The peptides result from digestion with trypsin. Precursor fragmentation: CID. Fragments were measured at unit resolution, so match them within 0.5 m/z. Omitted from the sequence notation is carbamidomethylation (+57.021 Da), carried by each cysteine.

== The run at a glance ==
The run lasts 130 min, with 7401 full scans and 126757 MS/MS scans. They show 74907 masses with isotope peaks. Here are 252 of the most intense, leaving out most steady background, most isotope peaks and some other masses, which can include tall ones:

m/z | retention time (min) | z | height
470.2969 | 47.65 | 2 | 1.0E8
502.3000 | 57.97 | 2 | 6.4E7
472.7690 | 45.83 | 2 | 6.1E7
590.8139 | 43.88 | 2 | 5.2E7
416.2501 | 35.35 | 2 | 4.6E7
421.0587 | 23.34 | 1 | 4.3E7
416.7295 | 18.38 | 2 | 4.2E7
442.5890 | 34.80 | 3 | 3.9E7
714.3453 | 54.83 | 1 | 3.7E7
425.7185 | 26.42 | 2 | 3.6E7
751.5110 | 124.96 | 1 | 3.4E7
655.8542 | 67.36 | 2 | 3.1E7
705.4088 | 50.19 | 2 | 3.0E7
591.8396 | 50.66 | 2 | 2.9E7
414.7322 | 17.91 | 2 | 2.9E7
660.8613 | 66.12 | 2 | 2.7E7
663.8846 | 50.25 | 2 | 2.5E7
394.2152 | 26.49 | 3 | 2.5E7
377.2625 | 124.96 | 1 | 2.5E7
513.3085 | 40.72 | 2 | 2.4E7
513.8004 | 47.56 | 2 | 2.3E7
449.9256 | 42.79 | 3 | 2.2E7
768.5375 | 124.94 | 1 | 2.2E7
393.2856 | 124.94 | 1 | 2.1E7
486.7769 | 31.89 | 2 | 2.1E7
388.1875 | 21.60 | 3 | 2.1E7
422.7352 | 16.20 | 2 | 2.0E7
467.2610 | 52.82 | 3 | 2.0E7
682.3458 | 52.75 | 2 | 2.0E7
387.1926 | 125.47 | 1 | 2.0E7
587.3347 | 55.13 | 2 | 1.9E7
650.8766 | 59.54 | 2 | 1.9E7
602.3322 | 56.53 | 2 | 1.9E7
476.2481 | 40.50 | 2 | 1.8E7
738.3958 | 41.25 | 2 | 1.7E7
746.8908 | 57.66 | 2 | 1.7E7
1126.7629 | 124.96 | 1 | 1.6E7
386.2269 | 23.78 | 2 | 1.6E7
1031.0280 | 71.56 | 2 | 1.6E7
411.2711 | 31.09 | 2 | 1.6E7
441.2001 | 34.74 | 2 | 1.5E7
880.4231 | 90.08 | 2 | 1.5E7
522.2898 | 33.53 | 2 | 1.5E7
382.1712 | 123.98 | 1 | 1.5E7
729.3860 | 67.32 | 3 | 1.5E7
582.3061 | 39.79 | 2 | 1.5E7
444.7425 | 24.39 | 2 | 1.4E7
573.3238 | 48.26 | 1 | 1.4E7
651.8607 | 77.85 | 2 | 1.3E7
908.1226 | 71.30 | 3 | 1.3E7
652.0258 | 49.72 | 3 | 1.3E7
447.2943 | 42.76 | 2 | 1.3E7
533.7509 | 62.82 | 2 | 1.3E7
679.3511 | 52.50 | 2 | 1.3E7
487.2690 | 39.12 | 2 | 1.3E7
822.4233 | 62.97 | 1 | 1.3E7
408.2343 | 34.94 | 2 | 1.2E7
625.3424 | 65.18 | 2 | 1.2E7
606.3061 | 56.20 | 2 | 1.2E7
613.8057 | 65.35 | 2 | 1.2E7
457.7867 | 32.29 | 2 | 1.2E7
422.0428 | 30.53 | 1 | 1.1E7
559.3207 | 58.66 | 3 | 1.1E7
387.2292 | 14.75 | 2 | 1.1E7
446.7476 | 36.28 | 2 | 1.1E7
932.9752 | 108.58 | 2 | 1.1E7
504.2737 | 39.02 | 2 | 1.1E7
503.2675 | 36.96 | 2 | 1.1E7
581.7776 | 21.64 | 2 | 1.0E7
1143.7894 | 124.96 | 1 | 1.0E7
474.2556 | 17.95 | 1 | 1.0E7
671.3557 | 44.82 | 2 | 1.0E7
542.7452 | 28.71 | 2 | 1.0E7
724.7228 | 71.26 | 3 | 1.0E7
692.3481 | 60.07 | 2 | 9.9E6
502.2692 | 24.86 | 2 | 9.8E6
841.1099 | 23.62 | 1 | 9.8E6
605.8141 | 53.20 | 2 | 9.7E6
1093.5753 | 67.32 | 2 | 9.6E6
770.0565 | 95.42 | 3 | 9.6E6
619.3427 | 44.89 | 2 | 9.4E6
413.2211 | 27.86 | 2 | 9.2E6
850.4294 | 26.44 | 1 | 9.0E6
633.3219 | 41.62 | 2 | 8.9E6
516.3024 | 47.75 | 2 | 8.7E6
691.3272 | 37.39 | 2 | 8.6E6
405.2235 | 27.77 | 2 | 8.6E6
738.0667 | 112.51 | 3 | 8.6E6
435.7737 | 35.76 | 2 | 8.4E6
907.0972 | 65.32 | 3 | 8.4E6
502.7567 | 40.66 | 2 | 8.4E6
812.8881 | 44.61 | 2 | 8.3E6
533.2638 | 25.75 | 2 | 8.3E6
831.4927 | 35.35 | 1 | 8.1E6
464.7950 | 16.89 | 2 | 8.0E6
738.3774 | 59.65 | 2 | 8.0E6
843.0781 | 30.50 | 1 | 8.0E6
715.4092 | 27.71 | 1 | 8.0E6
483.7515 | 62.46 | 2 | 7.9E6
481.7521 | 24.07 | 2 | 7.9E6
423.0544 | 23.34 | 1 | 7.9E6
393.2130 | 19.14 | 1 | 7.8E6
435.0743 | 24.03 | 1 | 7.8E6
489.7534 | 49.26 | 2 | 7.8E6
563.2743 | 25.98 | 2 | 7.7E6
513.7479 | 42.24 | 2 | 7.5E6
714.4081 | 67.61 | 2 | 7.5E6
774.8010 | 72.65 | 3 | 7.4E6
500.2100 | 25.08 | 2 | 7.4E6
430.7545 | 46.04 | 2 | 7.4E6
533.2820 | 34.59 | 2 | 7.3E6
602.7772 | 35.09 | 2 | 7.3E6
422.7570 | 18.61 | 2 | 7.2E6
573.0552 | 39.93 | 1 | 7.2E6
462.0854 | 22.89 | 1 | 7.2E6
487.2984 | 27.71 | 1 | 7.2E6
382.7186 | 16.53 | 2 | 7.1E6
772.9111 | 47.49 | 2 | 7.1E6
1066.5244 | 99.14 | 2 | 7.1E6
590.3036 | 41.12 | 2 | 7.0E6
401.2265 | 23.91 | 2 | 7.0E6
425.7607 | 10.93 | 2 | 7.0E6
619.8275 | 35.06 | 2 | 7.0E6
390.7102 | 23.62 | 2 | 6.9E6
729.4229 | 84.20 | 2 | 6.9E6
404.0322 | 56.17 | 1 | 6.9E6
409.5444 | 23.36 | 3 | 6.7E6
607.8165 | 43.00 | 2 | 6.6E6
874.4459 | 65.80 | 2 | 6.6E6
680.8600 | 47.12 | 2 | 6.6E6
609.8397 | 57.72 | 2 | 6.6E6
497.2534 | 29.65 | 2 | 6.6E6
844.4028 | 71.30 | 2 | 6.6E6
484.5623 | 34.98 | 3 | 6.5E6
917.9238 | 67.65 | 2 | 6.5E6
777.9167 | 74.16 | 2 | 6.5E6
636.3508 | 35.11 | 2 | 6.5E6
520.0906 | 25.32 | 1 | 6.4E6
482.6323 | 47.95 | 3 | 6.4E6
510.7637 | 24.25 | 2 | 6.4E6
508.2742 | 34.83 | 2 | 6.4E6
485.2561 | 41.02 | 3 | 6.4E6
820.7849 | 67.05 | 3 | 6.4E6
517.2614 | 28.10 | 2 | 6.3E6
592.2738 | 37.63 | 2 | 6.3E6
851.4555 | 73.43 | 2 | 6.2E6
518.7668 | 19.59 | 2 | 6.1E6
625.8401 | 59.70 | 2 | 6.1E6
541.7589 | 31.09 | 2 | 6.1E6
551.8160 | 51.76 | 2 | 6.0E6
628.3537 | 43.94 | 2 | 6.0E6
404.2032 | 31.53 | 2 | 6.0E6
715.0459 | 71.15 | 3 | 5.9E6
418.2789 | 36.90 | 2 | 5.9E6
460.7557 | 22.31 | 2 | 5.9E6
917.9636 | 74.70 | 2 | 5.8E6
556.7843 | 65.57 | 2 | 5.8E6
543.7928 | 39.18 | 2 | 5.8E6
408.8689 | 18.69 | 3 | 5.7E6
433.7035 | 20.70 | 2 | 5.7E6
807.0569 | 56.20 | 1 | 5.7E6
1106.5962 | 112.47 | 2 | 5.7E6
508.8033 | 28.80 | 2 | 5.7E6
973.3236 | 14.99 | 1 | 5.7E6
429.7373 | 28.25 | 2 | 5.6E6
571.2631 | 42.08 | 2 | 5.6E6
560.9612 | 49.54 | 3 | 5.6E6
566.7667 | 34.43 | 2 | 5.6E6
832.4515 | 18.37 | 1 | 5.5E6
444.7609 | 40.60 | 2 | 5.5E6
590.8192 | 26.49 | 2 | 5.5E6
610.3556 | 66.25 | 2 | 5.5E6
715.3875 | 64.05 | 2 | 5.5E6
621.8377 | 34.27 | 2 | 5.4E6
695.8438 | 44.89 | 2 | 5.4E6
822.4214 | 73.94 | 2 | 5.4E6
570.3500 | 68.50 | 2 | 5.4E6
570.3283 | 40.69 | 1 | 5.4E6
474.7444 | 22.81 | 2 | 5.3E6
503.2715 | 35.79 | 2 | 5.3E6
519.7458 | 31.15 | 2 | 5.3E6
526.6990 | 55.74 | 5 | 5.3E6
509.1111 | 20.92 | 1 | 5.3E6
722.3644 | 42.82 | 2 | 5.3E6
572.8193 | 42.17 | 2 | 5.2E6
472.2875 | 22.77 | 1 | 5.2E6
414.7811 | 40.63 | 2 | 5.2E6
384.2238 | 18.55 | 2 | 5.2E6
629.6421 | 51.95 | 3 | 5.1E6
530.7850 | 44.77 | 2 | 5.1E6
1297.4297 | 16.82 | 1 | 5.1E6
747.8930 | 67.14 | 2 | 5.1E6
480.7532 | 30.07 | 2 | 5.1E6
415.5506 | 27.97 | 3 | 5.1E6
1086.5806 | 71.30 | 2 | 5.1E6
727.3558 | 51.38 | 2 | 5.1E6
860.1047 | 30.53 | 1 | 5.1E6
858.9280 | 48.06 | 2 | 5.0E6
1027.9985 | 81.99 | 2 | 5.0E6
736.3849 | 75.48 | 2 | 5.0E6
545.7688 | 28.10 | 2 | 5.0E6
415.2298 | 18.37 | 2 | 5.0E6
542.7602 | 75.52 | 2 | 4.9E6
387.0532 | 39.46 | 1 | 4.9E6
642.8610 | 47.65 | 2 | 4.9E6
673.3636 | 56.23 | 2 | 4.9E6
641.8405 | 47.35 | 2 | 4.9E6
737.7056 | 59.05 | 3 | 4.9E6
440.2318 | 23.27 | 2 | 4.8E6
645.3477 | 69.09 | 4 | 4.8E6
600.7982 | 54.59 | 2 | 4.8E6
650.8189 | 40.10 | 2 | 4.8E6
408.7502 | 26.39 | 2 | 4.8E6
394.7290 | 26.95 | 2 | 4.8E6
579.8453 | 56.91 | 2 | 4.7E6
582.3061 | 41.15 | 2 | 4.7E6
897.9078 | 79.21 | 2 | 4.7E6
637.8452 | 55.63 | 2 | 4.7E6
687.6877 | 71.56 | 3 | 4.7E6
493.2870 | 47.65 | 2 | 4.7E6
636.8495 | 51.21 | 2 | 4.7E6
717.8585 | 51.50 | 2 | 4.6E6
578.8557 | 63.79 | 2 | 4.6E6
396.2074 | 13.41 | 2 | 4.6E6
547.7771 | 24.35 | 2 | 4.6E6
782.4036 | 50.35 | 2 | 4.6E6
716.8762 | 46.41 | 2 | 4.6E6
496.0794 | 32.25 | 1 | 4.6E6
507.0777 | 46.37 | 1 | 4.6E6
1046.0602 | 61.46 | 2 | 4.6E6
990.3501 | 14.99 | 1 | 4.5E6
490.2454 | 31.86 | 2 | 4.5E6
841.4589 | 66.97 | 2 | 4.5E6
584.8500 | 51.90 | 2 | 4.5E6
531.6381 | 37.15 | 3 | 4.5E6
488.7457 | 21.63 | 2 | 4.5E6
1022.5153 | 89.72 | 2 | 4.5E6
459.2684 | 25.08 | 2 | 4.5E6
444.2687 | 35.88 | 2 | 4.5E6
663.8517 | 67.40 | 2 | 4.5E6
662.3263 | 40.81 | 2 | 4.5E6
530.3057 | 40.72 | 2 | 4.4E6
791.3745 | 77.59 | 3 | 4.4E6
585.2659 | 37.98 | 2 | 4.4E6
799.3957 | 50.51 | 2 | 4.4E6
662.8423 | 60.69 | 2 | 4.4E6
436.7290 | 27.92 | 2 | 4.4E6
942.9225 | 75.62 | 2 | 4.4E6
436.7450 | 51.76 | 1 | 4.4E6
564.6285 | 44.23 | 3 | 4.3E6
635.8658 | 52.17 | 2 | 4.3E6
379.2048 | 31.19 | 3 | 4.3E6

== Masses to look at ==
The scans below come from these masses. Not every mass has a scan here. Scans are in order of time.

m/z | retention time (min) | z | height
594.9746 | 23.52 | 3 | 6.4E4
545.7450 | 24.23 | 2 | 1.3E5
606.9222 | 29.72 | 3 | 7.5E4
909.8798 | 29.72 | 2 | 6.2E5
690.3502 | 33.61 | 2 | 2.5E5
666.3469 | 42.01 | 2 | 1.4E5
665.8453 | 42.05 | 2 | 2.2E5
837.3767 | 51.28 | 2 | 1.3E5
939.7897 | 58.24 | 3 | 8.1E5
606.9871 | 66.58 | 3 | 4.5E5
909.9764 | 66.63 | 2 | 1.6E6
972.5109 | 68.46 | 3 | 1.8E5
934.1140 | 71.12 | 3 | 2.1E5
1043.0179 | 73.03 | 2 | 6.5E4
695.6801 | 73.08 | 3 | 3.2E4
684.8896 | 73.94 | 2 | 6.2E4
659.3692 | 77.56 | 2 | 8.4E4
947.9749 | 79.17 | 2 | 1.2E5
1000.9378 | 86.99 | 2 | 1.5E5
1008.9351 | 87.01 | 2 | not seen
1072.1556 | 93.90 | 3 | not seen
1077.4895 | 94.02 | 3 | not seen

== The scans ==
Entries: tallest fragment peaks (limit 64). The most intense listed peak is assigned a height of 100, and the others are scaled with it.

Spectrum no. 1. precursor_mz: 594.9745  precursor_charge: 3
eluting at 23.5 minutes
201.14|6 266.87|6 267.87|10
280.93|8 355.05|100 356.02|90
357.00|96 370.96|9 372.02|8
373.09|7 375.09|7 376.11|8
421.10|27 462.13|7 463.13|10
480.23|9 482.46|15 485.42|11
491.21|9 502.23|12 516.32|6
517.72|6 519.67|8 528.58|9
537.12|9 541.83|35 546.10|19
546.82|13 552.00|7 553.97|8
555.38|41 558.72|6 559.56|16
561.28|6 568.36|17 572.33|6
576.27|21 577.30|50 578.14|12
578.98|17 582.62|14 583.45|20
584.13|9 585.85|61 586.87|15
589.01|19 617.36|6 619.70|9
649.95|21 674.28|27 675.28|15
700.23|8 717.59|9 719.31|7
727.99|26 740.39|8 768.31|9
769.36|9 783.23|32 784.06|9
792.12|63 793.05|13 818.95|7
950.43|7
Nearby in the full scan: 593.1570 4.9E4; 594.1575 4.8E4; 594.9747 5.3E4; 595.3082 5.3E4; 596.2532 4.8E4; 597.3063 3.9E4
Suggested sequence: SLQRPPTSNGAGADAAAAK
Certainty: 99%
Fragment ions: y6 = 546.10, y7 = 617.36, y8 = 674.28, y12(2+) = 502.23, y15(2+) = 649.95, y16(2+) = 727.99, y17(2+) = 792.12, b4 = 485.42, b9(2+) = 491.21, b10(2+) = 519.67, b11(2+) = 555.38, b12(2+) = 584.13, b13(2+) = 619.70, b17(2+) = 783.23, b18(2+) = 818.95, prec-H2O(3+) = 589.01, y8+i = 675.28

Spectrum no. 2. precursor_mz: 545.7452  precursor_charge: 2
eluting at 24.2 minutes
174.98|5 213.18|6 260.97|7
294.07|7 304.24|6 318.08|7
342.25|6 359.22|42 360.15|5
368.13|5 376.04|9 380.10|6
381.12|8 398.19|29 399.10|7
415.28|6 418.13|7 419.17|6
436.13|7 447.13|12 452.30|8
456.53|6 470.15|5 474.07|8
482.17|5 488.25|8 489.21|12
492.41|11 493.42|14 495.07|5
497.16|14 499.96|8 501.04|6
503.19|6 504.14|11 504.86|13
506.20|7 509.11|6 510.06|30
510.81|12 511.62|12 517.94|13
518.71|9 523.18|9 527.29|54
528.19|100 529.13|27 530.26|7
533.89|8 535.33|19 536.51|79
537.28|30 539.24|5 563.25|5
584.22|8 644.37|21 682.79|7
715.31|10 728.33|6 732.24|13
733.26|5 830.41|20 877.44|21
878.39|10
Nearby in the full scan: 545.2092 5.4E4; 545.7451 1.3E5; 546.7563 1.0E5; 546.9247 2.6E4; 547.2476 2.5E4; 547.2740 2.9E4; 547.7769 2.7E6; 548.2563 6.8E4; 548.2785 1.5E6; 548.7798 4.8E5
Suggested sequence: MEDAVGEPSR
Certainty: 99%
Fragment ions: y1 = 174.98, y3 = 359.22, y4 = 488.25, y6 = 644.37, y7 = 715.31, y8 = 830.41, b2 = 260.97, b3 = 376.04, b4 = 447.13, b7 = 732.24, y3-NH3 = 342.25, y4-H2O = 470.15, y5-H2O = 527.29, b5-H2O or y5-NH3 = 528.19, prec-H2O(2+) = 536.51, y3+i = 360.15, b7+i = 733.26

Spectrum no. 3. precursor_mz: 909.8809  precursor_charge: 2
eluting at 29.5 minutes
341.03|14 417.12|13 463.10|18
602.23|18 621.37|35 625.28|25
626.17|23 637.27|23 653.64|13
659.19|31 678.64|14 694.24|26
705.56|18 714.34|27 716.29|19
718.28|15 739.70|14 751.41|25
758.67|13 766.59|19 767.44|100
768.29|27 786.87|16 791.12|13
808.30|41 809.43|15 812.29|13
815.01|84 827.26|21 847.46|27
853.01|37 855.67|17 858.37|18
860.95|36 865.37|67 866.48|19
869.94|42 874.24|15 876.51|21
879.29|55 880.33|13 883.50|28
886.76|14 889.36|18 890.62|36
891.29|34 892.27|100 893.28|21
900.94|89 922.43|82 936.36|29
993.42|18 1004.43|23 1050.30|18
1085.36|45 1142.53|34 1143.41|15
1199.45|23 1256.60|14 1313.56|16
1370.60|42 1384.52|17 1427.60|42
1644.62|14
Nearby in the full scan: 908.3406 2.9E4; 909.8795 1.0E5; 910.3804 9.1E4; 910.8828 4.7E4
Suggested sequence: GGGGYGGGGGGYGGGGGGYGGQR
Certainty: 99%
Fragment ions: y4 = 417.12, y6 = 637.27, y7 = 694.24, y8 = 751.41, y9 = 808.30, y10 = 865.37, y11 = 922.43, y12 = 1085.36, y13 = 1142.53, y14 = 1199.45, y15 = 1256.60, y16 = 1313.56, y17 = 1370.60, y18 = 1427.60, y18(2+) = 714.34, y21(2+) = 853.01, b22 = 1644.62, y10-H2O = 847.46, b9-H2O = 602.23, b10-H2O = 659.19, b11-H2O = 716.29, b12-H2O = 879.29, b13-H2O = 936.36, b14-H2O = 993.42, b15-H2O = 1050.30, b19-H2O = 1384.52, prec-H2O(2+) = 900.94, y9+i = 809.43, y10+i = 866.48, b12-H2O+i = 880.33, y13+i = 1143.41

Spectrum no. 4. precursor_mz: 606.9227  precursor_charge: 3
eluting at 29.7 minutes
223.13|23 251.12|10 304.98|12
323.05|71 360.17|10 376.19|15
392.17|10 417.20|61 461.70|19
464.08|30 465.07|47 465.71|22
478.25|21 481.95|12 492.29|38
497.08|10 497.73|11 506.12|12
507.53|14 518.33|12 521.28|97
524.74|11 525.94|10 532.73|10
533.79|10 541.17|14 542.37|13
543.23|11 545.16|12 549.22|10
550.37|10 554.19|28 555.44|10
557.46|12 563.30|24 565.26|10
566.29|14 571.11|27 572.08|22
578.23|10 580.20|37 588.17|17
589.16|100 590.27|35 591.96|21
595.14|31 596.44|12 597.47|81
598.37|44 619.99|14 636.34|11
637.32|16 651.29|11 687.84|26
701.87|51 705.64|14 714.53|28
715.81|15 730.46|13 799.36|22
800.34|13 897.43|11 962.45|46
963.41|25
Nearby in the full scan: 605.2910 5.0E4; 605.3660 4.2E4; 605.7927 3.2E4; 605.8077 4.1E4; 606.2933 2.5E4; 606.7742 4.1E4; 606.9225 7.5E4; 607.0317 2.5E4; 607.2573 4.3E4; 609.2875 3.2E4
Same neutral mass as scan 3, at another charge and at about the same time. The peaks in common include that scan's y4, y6 and y18(2+).
Suggested sequence: GGGGYGGGGGGYGGGGGGYGGQR
Certainty: 99%
Fragment ions: y3 = 360.17, y4 = 417.20, y5 = 580.20, y6 = 637.32, y11(2+) = 461.70, y18(2+) = 714.53, b5 = 392.17, b12 = 897.43, b19(2+) = 701.87, b20(2+) = 730.46, b8-H2O = 545.16, b7 or b14(2+) = 506.12

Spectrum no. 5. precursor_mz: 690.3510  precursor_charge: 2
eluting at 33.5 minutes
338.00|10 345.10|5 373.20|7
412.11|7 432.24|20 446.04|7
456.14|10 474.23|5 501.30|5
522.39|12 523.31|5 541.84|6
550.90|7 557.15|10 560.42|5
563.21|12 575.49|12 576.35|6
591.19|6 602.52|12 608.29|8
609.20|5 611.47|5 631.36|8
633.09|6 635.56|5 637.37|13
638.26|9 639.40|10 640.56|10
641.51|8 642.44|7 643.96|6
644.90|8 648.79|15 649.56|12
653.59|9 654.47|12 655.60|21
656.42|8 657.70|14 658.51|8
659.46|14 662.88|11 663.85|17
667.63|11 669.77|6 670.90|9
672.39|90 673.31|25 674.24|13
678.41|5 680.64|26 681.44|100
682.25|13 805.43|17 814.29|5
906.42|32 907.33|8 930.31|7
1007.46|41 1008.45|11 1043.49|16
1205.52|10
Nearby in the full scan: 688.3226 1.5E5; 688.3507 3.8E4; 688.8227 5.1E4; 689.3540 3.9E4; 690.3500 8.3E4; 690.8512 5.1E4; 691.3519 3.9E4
Suggested sequence: TGTLTTNQMSAVR
Certainty: 99%
Fragment ions: y4 = 432.24, y5 = 563.21, y7 = 805.43, y8 = 906.42, y9 = 1007.46, y11(2+) = 611.47, b4 = 373.20, b5 = 474.23, b12 = 1205.52, b5-H2O = 456.14, b7-NH3 = 672.39, prec-H2O(2+) = 681.44, y8+i = 907.33, y9+i = 1008.45

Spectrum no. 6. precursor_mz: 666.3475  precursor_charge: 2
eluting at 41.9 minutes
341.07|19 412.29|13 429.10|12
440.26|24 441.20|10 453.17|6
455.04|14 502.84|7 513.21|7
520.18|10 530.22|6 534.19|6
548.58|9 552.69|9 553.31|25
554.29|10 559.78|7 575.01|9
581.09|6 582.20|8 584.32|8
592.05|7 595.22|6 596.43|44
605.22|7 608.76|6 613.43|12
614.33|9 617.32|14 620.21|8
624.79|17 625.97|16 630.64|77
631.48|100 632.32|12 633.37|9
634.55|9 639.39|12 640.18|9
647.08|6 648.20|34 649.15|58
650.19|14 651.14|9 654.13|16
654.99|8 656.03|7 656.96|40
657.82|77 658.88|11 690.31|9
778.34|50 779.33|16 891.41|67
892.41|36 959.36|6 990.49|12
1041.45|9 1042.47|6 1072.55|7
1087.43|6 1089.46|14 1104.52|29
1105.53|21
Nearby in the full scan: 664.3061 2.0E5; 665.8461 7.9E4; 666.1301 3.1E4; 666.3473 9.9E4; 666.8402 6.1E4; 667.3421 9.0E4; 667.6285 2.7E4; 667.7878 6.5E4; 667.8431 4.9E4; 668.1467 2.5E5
Suggested sequence: LINVIEENDGSK via the M+1 peak
Certainty: 99%
Fragment ions: y5 = 520.18, y6 = 649.15, y7 = 778.34, y8 = 891.41, y9 = 990.49, y10 = 1104.52, b3 = 341.07, b4 = 440.26, b5 = 553.31, y10-NH3 = 1087.43, a4 = 412.29, prec-H2O(2+) = 656.96, prec-NH3(2+) = 657.82, b4+i = 441.20, b5+i = 554.29, y6+i = 650.19, y7+i = 779.33, y8+i = 892.41, y10+i = 1105.53

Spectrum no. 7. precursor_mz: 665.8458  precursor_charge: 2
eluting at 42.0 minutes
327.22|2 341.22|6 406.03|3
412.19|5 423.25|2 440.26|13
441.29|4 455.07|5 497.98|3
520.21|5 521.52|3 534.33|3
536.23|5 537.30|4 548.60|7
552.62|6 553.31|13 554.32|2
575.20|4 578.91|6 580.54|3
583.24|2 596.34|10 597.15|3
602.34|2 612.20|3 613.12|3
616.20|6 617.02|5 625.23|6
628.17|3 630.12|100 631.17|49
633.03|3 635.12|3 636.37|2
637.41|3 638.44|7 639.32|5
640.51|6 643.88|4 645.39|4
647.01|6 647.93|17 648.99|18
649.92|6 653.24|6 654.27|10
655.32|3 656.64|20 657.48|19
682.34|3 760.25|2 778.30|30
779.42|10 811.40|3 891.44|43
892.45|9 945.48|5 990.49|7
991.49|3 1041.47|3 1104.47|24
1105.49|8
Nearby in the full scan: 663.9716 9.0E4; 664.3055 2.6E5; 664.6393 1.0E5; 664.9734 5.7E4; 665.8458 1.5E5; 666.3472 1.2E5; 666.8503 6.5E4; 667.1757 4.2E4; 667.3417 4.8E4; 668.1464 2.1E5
Suggested sequence: LINVIEENDGSK
Certainty: 99%
Fragment ions: y5 = 520.21, y7 = 778.30, y8 = 891.44, y9 = 990.49, y10 = 1104.47, b3 = 341.22, b4 = 440.26, b5 = 553.31, b6 = 682.34, b7 = 811.40, y7-H2O = 760.25, b4-NH3 = 423.25, b5-NH3 = 536.23, a4 = 412.19, prec-H2O(2+) = 656.64, b4+i = 441.29, b5+i = 554.32, y7+i = 779.42, y8+i = 892.45, y9+i = 991.49, y10+i = 1105.49

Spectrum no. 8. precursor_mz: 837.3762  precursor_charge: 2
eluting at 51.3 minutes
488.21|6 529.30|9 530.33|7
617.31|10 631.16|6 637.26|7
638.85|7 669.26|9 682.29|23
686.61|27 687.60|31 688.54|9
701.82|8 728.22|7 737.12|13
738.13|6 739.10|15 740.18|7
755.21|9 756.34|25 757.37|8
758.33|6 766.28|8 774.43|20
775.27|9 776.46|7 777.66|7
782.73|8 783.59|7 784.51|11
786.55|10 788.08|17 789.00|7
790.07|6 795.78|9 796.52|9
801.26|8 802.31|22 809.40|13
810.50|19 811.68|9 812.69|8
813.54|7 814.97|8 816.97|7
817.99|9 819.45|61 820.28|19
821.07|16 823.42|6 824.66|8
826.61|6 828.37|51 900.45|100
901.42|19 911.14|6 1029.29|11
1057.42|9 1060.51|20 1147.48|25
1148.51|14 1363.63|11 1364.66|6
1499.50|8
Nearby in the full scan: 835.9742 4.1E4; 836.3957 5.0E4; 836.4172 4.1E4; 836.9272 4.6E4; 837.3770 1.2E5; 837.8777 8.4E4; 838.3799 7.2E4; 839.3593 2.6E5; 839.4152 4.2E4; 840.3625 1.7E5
Suggested sequence: FYSESCPSVEDVVR
Certainty: 99%
Fragment ions: y4 = 488.21, y5 = 617.31, y8 = 900.45, y9 = 1060.51, y10 = 1147.48, y11(2+) = 638.85, y12 = 1363.63, y12(2+) = 682.29, b9 = 1057.42, b13 = 1499.50, b6-H2O = 756.34, prec-H2O(2+) = 828.37, b6-H2O+i = 757.37, y8+i = 901.42, y10+i = 1148.51, y12+i = 1364.66

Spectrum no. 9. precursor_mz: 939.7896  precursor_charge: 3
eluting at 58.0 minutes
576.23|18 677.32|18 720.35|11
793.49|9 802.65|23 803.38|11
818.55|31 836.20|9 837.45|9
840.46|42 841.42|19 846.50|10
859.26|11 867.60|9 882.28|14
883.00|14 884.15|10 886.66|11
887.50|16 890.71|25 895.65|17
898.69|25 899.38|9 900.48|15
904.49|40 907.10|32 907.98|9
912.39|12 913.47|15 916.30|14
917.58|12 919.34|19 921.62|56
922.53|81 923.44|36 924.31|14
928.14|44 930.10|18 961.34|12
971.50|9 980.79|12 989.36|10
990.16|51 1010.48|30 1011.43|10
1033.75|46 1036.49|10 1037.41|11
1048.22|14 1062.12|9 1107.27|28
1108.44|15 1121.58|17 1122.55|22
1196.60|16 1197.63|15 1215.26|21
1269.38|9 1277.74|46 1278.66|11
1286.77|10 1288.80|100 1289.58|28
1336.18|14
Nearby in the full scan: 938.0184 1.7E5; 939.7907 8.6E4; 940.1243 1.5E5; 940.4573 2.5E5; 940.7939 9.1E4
Suggested sequence: QIFSEFSGGTKPVNEGEGLYTGTGDVK
Certainty: 99%
Fragment ions: y6 = 576.23, y7 = 677.32, y8 = 840.46, y10 = 1010.48, y12 = 1196.60, y14(2+) = 720.35, y16(2+) = 818.55, y20(2+) = 990.16, y21(2+) = 1033.75, y22(2+) = 1107.27, y24(2+) = 1215.26, y25(2+) = 1288.80, b17(2+) = 904.49, b19(2+) = 989.36, b25(2+) = 1286.77, y11-NH3 = 1122.55, b10-H2O = 1036.49, b10-NH3 = 1037.41, b25-H2O(2+) = 1277.74, b21(2+) or y11-H2O = 1121.58, b26(2+) or y26-H2O(2+) = 1336.18, y8+i = 841.42, y10+i = 1011.43, y12+i = 1197.63

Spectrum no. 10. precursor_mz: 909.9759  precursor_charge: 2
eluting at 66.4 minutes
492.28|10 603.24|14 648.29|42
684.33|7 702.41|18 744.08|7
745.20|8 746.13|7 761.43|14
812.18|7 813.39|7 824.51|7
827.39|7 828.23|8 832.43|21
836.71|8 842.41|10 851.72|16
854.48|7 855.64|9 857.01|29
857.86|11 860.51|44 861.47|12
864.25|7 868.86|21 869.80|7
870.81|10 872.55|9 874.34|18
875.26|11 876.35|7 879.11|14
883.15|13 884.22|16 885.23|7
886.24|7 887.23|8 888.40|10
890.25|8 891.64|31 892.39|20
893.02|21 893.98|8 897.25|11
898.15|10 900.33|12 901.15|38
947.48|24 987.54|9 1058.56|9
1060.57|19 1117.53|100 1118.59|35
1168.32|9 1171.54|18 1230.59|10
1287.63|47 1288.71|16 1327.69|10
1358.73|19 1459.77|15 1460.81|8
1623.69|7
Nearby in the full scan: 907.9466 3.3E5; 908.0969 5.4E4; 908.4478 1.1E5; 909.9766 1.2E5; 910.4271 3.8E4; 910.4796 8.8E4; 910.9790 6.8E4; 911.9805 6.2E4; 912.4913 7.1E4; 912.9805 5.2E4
Suggested sequence: VPYTAGIGLDAIGVETDK
Certainty: 99%
Fragment ions: y4 = 492.28, y6 = 648.29, y7 = 761.43, y8 = 832.43, y9 = 947.48, y10 = 1060.57, y11 = 1117.53, y12 = 1230.59, y13 = 1287.63, y14 = 1358.73, y15 = 1459.77, y16(2+) = 812.18, y17(2+) = 860.51, b7 = 702.41, b9 = 872.55, b10 = 987.54, b11 = 1058.56, b12 = 1171.54, b14 = 1327.69, b7-H2O = 684.33, b9-H2O = 854.48, prec-H2O(2+) = 901.15, y11+i = 1118.59, y13+i = 1288.71, y15+i = 1460.81

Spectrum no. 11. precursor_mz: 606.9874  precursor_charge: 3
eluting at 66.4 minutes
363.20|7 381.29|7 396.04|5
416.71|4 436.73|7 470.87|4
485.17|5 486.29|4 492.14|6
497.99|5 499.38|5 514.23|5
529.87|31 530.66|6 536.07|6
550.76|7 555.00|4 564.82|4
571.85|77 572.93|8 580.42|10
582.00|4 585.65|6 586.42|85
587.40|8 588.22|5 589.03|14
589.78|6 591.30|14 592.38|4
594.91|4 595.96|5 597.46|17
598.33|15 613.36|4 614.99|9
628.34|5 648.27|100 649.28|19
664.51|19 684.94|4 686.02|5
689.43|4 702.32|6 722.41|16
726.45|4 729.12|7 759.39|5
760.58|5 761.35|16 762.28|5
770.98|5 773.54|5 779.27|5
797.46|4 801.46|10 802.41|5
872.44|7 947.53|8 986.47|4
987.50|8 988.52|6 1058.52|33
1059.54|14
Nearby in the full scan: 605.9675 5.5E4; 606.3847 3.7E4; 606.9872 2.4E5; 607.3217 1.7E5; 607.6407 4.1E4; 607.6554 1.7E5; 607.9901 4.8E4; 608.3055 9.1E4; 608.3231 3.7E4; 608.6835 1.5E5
Same neutral mass as scan 10, in a different charge state and at about the same time. Shared peaks include scan 10's b7, b9, b10, b11, y4, y6, y7 and y9.
Suggested sequence: VPYTAGIGLDAIGVETDK
Certainty: 99%
Fragment ions: y3 = 363.20, y4 = 492.14, y5 = 591.30, y6 = 648.27, y7 = 761.35, y9 = 947.53, b7 = 702.32, b8 = 759.39, b9 = 872.44, b9(2+) = 436.73, b10 = 987.50, b11 = 1058.52, b11(2+) = 529.87, b12(2+) = 586.42, b13(2+) = 614.99, b14(2+) = 664.51, b5-H2O = 514.23, y5+i = 592.38, y6+i = 649.28, y7+i = 762.28, b10+i = 988.52, b11+i = 1059.54

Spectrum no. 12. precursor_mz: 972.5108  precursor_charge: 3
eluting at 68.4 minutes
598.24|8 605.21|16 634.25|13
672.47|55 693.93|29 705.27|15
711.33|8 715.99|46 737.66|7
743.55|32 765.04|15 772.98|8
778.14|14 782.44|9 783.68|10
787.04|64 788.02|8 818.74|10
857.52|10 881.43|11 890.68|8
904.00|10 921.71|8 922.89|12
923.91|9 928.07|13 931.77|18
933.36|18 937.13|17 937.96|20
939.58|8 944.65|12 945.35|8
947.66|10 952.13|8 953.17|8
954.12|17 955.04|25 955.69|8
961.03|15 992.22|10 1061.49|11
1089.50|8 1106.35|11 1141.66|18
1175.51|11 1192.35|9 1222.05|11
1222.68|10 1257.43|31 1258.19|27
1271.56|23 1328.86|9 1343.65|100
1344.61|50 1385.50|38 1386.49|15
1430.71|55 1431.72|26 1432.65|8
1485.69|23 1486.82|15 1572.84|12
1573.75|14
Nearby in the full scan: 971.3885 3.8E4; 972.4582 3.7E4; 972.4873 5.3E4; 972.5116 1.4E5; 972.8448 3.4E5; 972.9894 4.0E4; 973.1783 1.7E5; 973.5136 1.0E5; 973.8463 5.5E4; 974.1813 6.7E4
Suggested sequence: SFIEKPNCIILAVSPANQDLATSDAIK
Certainty: 99%
Fragment ions: y6 = 634.25, y7 = 705.27, y9 = 933.36, y10 = 1061.49, y11 = 1175.51, y13 = 1343.65, y13(2+) = 672.47, y14 = 1430.71, y14(2+) = 715.99, y17(2+) = 857.52, b5 = 605.21, b9 = 1089.50, b12(2+) = 693.93, b13 = 1485.69, b13(2+) = 743.55, b14 = 1572.84, b14(2+) = 787.04, b17(2+) = 928.07, b18(2+) = 992.22, b21(2+) = 1141.66, b22(2+) = 1192.35, b25(2+) = 1328.86, b26(2+) = 1385.50, y13+i = 1344.61, y14+i = 1431.72, b13+i = 1486.82, b14+i = 1573.75

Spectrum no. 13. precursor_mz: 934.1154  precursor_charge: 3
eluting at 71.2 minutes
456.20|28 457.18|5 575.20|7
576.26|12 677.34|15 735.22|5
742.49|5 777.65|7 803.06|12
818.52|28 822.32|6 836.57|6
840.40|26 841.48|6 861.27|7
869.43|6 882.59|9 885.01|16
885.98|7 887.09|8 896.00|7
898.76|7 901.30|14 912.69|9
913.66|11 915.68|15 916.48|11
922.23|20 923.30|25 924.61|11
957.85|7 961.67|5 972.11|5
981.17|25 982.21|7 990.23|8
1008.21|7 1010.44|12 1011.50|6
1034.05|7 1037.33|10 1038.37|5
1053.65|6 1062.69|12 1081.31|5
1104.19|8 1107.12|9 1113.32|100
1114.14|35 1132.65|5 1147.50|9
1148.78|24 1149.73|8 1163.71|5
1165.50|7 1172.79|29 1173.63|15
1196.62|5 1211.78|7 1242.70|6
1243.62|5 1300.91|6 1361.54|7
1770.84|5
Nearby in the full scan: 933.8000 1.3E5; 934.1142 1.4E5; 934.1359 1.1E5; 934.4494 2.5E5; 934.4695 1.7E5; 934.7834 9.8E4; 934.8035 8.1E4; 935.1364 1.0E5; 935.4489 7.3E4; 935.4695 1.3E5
Compared with scan 9, the neutral mass is about 17.02 Da lighter. Shared peaks include scan 9's y6, y7, y8, y10, y12, y16(2+), y20(2+) and y22(2+). Shifted by that mass, divided by the ion's charge: scan 9's b17(2+) to 896.00.
Suggested sequence: [Gln->pyro-Glu]-QIFSEFSGGTKPVNEGEGLYTGTGDVK
Certainty: 99%
Fragment ions: y6 = 576.26, y7 = 677.34, y8 = 840.40, y10 = 1010.44, y12 = 1196.62, y16(2+) = 818.52, y17(2+) = 882.59, y19(2+) = 961.67, y20(2+) = 990.23, y22(2+) = 1107.12, b6 = 735.22, b10 = 1037.33, b11 = 1165.50, b13 = 1361.54, b15(2+) = 803.06, b17(2+) = 896.00, b18(2+) = 924.61, b20(2+) = 1062.69, b21(2+) = 1113.32, b8-H2O = 861.27, b11-H2O = 1147.50, b17-H2O(2+) = 887.09, b19-H2O(2+) = 972.11, b20-H2O(2+) = 1053.65, b22-H2O(2+) = 1132.65, b19(2+) or y20-H2O(2+) = 981.17, y8+i = 841.48, y10+i = 1011.50, b10+i = 1038.37

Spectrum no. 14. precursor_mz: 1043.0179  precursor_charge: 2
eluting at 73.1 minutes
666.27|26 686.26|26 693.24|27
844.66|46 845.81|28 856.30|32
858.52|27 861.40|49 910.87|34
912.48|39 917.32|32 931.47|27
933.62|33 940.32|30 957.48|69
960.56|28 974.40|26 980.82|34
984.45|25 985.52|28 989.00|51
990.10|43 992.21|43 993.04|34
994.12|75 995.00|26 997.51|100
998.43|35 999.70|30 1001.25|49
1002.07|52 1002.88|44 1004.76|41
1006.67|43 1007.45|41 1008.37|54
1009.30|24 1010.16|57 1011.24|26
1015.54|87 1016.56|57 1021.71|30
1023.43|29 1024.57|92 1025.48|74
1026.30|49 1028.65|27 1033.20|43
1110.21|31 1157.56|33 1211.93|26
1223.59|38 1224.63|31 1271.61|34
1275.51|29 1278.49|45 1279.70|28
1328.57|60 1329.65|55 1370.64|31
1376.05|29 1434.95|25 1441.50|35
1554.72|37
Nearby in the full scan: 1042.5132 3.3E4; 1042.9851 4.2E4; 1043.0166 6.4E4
Suggested sequence: TNTTILLGNISTYMNDGTR
Certainty: 99%
Fragment ions: y6 = 693.24, y7 = 856.30, y8 = 957.48, y10 = 1157.56, y11 = 1271.61, y12 = 1328.57, y13 = 1441.50, y14 = 1554.72, b10-H2O = 1023.43, y12+i = 1329.65

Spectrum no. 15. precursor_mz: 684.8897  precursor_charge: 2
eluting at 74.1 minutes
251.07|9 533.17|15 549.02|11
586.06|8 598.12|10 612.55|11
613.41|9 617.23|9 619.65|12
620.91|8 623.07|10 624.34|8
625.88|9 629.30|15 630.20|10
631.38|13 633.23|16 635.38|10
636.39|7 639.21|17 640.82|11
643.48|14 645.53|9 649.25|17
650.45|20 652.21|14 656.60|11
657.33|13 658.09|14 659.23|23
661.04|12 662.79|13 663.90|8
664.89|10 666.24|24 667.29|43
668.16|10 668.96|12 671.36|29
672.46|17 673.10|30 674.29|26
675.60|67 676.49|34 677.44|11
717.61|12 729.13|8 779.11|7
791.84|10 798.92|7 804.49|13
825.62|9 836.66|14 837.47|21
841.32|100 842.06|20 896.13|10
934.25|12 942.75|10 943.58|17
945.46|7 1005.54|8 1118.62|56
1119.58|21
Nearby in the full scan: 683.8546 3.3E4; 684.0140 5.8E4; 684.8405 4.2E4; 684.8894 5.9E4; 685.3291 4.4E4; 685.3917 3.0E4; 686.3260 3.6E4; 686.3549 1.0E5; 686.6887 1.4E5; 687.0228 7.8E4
Suggested sequence: HILDTIIESLSK
Certainty: 30%
Next best: anything else - 70%
Fragment ions: y9 = 1005.54, y10 = 1118.62, b2 = 251.07, prec-H2O(2+) = 675.60, y10+i = 1119.58

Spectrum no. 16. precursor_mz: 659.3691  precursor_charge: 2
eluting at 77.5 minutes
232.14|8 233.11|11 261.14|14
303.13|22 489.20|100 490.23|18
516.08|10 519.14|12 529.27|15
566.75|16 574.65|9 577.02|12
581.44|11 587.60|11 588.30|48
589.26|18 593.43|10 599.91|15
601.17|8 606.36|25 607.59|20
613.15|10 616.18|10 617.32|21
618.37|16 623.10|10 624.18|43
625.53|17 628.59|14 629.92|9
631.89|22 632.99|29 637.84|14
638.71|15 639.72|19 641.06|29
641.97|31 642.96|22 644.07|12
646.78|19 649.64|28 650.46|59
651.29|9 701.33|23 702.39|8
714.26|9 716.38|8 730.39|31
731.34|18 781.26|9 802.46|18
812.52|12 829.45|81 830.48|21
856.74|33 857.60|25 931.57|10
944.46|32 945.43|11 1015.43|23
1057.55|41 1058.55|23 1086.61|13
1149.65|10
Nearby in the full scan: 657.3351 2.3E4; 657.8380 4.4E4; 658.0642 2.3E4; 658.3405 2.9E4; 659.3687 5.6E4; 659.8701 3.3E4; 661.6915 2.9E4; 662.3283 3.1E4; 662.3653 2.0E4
Suggested sequence: LFLDQIVWAGR
Certainty: 99%
Fragment ions: y2 = 232.14, y3 = 303.13, y5 = 588.30, y6 = 701.33, y7 = 829.45, y8 = 944.46, y9 = 1057.55, y9(2+) = 529.27, b2 = 261.14, b5 = 617.32, b6 = 730.39, b8 = 1015.43, b9 = 1086.61, a2 = 233.11, y4 or b4 = 489.20, prec-H2O(2+) = 650.46, y5+i = 589.26, y6+i = 702.39, b6+i = 731.34, y7+i = 830.48, y8+i = 945.43, y9+i = 1058.55

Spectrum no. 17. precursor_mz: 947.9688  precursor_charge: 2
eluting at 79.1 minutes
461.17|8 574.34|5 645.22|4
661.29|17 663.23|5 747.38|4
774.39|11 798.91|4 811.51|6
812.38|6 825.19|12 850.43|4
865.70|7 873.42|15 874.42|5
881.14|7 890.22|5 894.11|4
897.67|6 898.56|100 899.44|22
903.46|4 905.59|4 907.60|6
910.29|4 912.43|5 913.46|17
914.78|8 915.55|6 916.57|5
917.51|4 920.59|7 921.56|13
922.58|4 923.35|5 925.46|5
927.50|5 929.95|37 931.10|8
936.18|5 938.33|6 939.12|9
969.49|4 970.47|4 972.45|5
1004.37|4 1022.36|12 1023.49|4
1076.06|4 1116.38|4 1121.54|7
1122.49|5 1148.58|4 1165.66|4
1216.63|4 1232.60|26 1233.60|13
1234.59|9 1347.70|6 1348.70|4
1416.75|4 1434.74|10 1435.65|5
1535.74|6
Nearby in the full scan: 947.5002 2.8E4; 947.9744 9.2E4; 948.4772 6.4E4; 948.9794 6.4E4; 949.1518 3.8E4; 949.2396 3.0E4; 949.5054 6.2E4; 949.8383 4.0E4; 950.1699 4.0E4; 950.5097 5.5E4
Suggested sequence: DMLTSDPYVVLSLGEQK
Certainty: 90%
Fragment ions: y5 = 574.34, y6 = 661.29, y7 = 774.39, y8 = 873.42, y9 = 972.45, y11 = 1232.60, y12 = 1347.70, y13 = 1434.74, y14 = 1535.74, y15(2+) = 825.19, b6 = 663.23, b8 = 923.35, b9 = 1022.36, b10 = 1121.54, b11 = 1234.59, b6-H2O = 645.22, b9-H2O = 1004.37, b11-H2O = 1216.63, prec-H2O(2+) = 939.12, y8+i = 874.42, b9+i = 1023.49, b10+i = 1122.49, y11+i = 1233.60, y12+i = 1348.70, y13+i = 1435.65

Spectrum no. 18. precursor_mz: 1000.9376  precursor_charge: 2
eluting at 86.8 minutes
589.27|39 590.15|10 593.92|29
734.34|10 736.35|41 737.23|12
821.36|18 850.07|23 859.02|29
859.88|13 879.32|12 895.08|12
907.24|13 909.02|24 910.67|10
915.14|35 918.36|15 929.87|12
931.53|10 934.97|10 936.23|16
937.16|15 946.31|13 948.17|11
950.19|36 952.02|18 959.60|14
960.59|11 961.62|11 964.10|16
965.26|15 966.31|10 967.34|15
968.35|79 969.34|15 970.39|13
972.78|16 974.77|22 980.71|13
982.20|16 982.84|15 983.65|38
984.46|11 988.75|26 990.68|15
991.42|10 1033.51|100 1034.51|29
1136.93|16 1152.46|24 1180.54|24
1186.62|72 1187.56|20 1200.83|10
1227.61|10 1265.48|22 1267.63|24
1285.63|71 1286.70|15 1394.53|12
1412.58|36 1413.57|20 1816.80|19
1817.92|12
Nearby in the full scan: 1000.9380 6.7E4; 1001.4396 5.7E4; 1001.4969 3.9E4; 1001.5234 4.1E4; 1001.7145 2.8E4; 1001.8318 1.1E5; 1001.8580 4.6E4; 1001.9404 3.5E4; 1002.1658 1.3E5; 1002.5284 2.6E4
Suggested sequence: GDPSDDFSFPSLFPDAMR
Certainty: 99%
Fragment ions: y5 = 589.27, y6 = 736.35, y9 = 1033.51, y10 = 1180.54, y11 = 1267.63, y16(2+) = 915.14, b7 = 734.34, b8 = 821.36, b9 = 968.35, b11 = 1152.46, b12 = 1265.48, b13 = 1412.58, b13-H2O = 1394.53, y5+i = 590.15, y6+i = 737.23, b9+i = 969.34, y9+i = 1034.51, b13+i = 1413.57

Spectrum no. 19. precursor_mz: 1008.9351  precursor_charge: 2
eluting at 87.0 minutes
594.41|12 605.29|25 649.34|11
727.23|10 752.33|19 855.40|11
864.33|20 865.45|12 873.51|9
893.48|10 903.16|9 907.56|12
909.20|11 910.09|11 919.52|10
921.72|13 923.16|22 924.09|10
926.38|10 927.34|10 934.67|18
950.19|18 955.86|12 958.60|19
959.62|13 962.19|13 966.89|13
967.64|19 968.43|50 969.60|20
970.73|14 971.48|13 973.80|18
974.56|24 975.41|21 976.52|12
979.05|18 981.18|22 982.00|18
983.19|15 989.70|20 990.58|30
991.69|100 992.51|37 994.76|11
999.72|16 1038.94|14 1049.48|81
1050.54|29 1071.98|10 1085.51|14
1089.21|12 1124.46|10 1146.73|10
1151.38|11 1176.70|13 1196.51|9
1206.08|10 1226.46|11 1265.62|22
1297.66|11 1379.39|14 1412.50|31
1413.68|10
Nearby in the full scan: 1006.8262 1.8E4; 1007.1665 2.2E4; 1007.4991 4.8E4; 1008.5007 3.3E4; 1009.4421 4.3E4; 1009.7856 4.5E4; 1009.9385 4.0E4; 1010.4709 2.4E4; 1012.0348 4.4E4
Compared with scan 18, this peptide measures about 16.00 Da heavier. Recurring here: that scan's b9 and b13. Moved by the same mass, divided by the ion's charge: that scan's y5 to 605.29, y6 to 752.33, y9 to 1049.48, y10 to 1196.51, y16(2+) to 923.16.
Suggested sequence: GDPSDDFSFPSLFPDAM[Oxidation]R
Certainty: 85%
Next best: anything else - 15%
Fragment ions: y5 = 605.29, y6 = 752.33, y7 = 865.45, y9 = 1049.48, y10 = 1196.51, y16(2+) = 923.16, b9 = 968.43, b13 = 1412.50, b12 or y11-H2O = 1265.62, b9+i = 969.60, y9+i = 1050.54

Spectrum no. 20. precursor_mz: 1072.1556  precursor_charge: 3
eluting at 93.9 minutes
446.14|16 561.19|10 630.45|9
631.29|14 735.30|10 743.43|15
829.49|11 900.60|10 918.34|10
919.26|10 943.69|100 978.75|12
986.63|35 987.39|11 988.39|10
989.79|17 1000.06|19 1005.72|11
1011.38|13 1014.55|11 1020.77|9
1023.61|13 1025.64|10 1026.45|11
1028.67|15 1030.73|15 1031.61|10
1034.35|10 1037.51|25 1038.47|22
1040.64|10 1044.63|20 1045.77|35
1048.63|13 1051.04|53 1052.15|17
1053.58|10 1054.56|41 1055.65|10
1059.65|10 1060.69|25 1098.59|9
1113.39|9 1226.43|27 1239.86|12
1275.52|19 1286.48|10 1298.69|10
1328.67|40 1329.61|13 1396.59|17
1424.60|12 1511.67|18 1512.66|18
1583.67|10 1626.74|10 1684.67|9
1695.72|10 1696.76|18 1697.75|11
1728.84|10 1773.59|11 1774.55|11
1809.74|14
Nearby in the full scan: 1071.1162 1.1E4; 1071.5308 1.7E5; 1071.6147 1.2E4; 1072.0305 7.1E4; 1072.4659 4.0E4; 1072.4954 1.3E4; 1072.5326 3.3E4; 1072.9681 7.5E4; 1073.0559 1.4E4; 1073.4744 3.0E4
Suggested sequence: EVEDSELADVAAVSAGNNYEIGNMIADAMSK via the M+1 peak
Certainty: 60%
Next best: anything else - 40%
Fragment ions: y7 = 735.30, y10 = 1037.51, y18(2+) = 943.69, y20(2+) = 1028.67, y22(2+) = 1113.39, b13 = 1328.67, b17(2+) = 829.49, b20-H2O(2+) = 1023.61, b13+i = 1329.61

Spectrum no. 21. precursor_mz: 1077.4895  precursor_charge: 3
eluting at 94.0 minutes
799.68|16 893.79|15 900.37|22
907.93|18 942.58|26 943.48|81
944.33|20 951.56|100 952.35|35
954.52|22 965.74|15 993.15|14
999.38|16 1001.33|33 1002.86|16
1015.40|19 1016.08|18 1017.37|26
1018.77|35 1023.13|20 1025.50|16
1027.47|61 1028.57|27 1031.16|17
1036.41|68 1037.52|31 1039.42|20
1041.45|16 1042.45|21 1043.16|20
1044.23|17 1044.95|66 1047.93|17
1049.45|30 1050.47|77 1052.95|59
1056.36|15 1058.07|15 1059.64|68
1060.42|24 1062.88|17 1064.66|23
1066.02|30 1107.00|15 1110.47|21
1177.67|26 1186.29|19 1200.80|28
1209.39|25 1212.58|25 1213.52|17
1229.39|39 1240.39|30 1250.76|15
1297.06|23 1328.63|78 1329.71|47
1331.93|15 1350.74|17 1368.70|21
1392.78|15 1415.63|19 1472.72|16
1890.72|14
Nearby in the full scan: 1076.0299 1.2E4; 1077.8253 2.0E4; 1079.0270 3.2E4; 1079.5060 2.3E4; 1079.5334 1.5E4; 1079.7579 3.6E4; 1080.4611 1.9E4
Suggested sequence: EVEDSELADVAAVSAGNNYEIGNMIADAM[Oxidation]SK via the M+1 peak
Certainty: 45%
Next best: EVEDSELADVAAVSAGNNYEIGNM[Oxidation]IADAMSK via the M+1 peak - 10%; anything else - 45%
Localization is not certain.
Fragment ions for the first candidate: y17(2+) = 907.93, y18(2+) = 951.56, y19(2+) = 1001.33, y20(2+) = 1036.41, b12 = 1229.39, b13 = 1328.63, b14 = 1415.63, b24(2+) = 1240.39, b25(2+) = 1297.06, y18-H2O(2+) = 942.58, b13+i = 1329.71

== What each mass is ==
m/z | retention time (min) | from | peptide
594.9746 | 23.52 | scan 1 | SLQRPPTSNGAGADAAAAK
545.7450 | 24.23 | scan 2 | MEDAVGEPSR
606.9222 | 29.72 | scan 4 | GGGGYGGGGGGYGGGGGGYGGQR
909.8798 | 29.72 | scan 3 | GGGGYGGGGGGYGGGGGGYGGQR
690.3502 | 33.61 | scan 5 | TGTLTTNQMSAVR
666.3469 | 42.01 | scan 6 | LINVIEENDGSK via the M+1 peak
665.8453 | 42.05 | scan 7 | LINVIEENDGSK
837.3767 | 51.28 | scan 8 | FYSESCPSVEDVVR
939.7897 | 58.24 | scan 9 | QIFSEFSGGTKPVNEGEGLYTGTGDVK
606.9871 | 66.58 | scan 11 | VPYTAGIGLDAIGVETDK
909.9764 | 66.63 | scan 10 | VPYTAGIGLDAIGVETDK
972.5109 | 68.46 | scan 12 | SFIEKPNCIILAVSPANQDLATSDAIK
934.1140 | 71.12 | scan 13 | [Gln->pyro-Glu]-QIFSEFSGGTKPVNEGEGLYTGTGDVK
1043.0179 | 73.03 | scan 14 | TNTTILLGNISTYMNDGTR
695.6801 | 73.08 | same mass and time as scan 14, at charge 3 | TNTTILLGNISTYMNDGTR
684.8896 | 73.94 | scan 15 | HILDTIIESLSK (only a guess)
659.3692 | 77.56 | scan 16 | LFLDQIVWAGR
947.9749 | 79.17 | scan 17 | DMLTSDPYVVLSLGEQK
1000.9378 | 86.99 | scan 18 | GDPSDDFSFPSLFPDAMR
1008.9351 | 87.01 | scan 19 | GDPSDDFSFPSLFPDAM[Oxidation]R
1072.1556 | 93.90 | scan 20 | EVEDSELADVAAVSAGNNYEIGNMIADAMSK via the M+1 peak (uncertain)
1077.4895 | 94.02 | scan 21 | EVEDSELADVAAVSAGNNYEIGNMIADAM[Oxidation]SK via the M+1 peak (only a guess)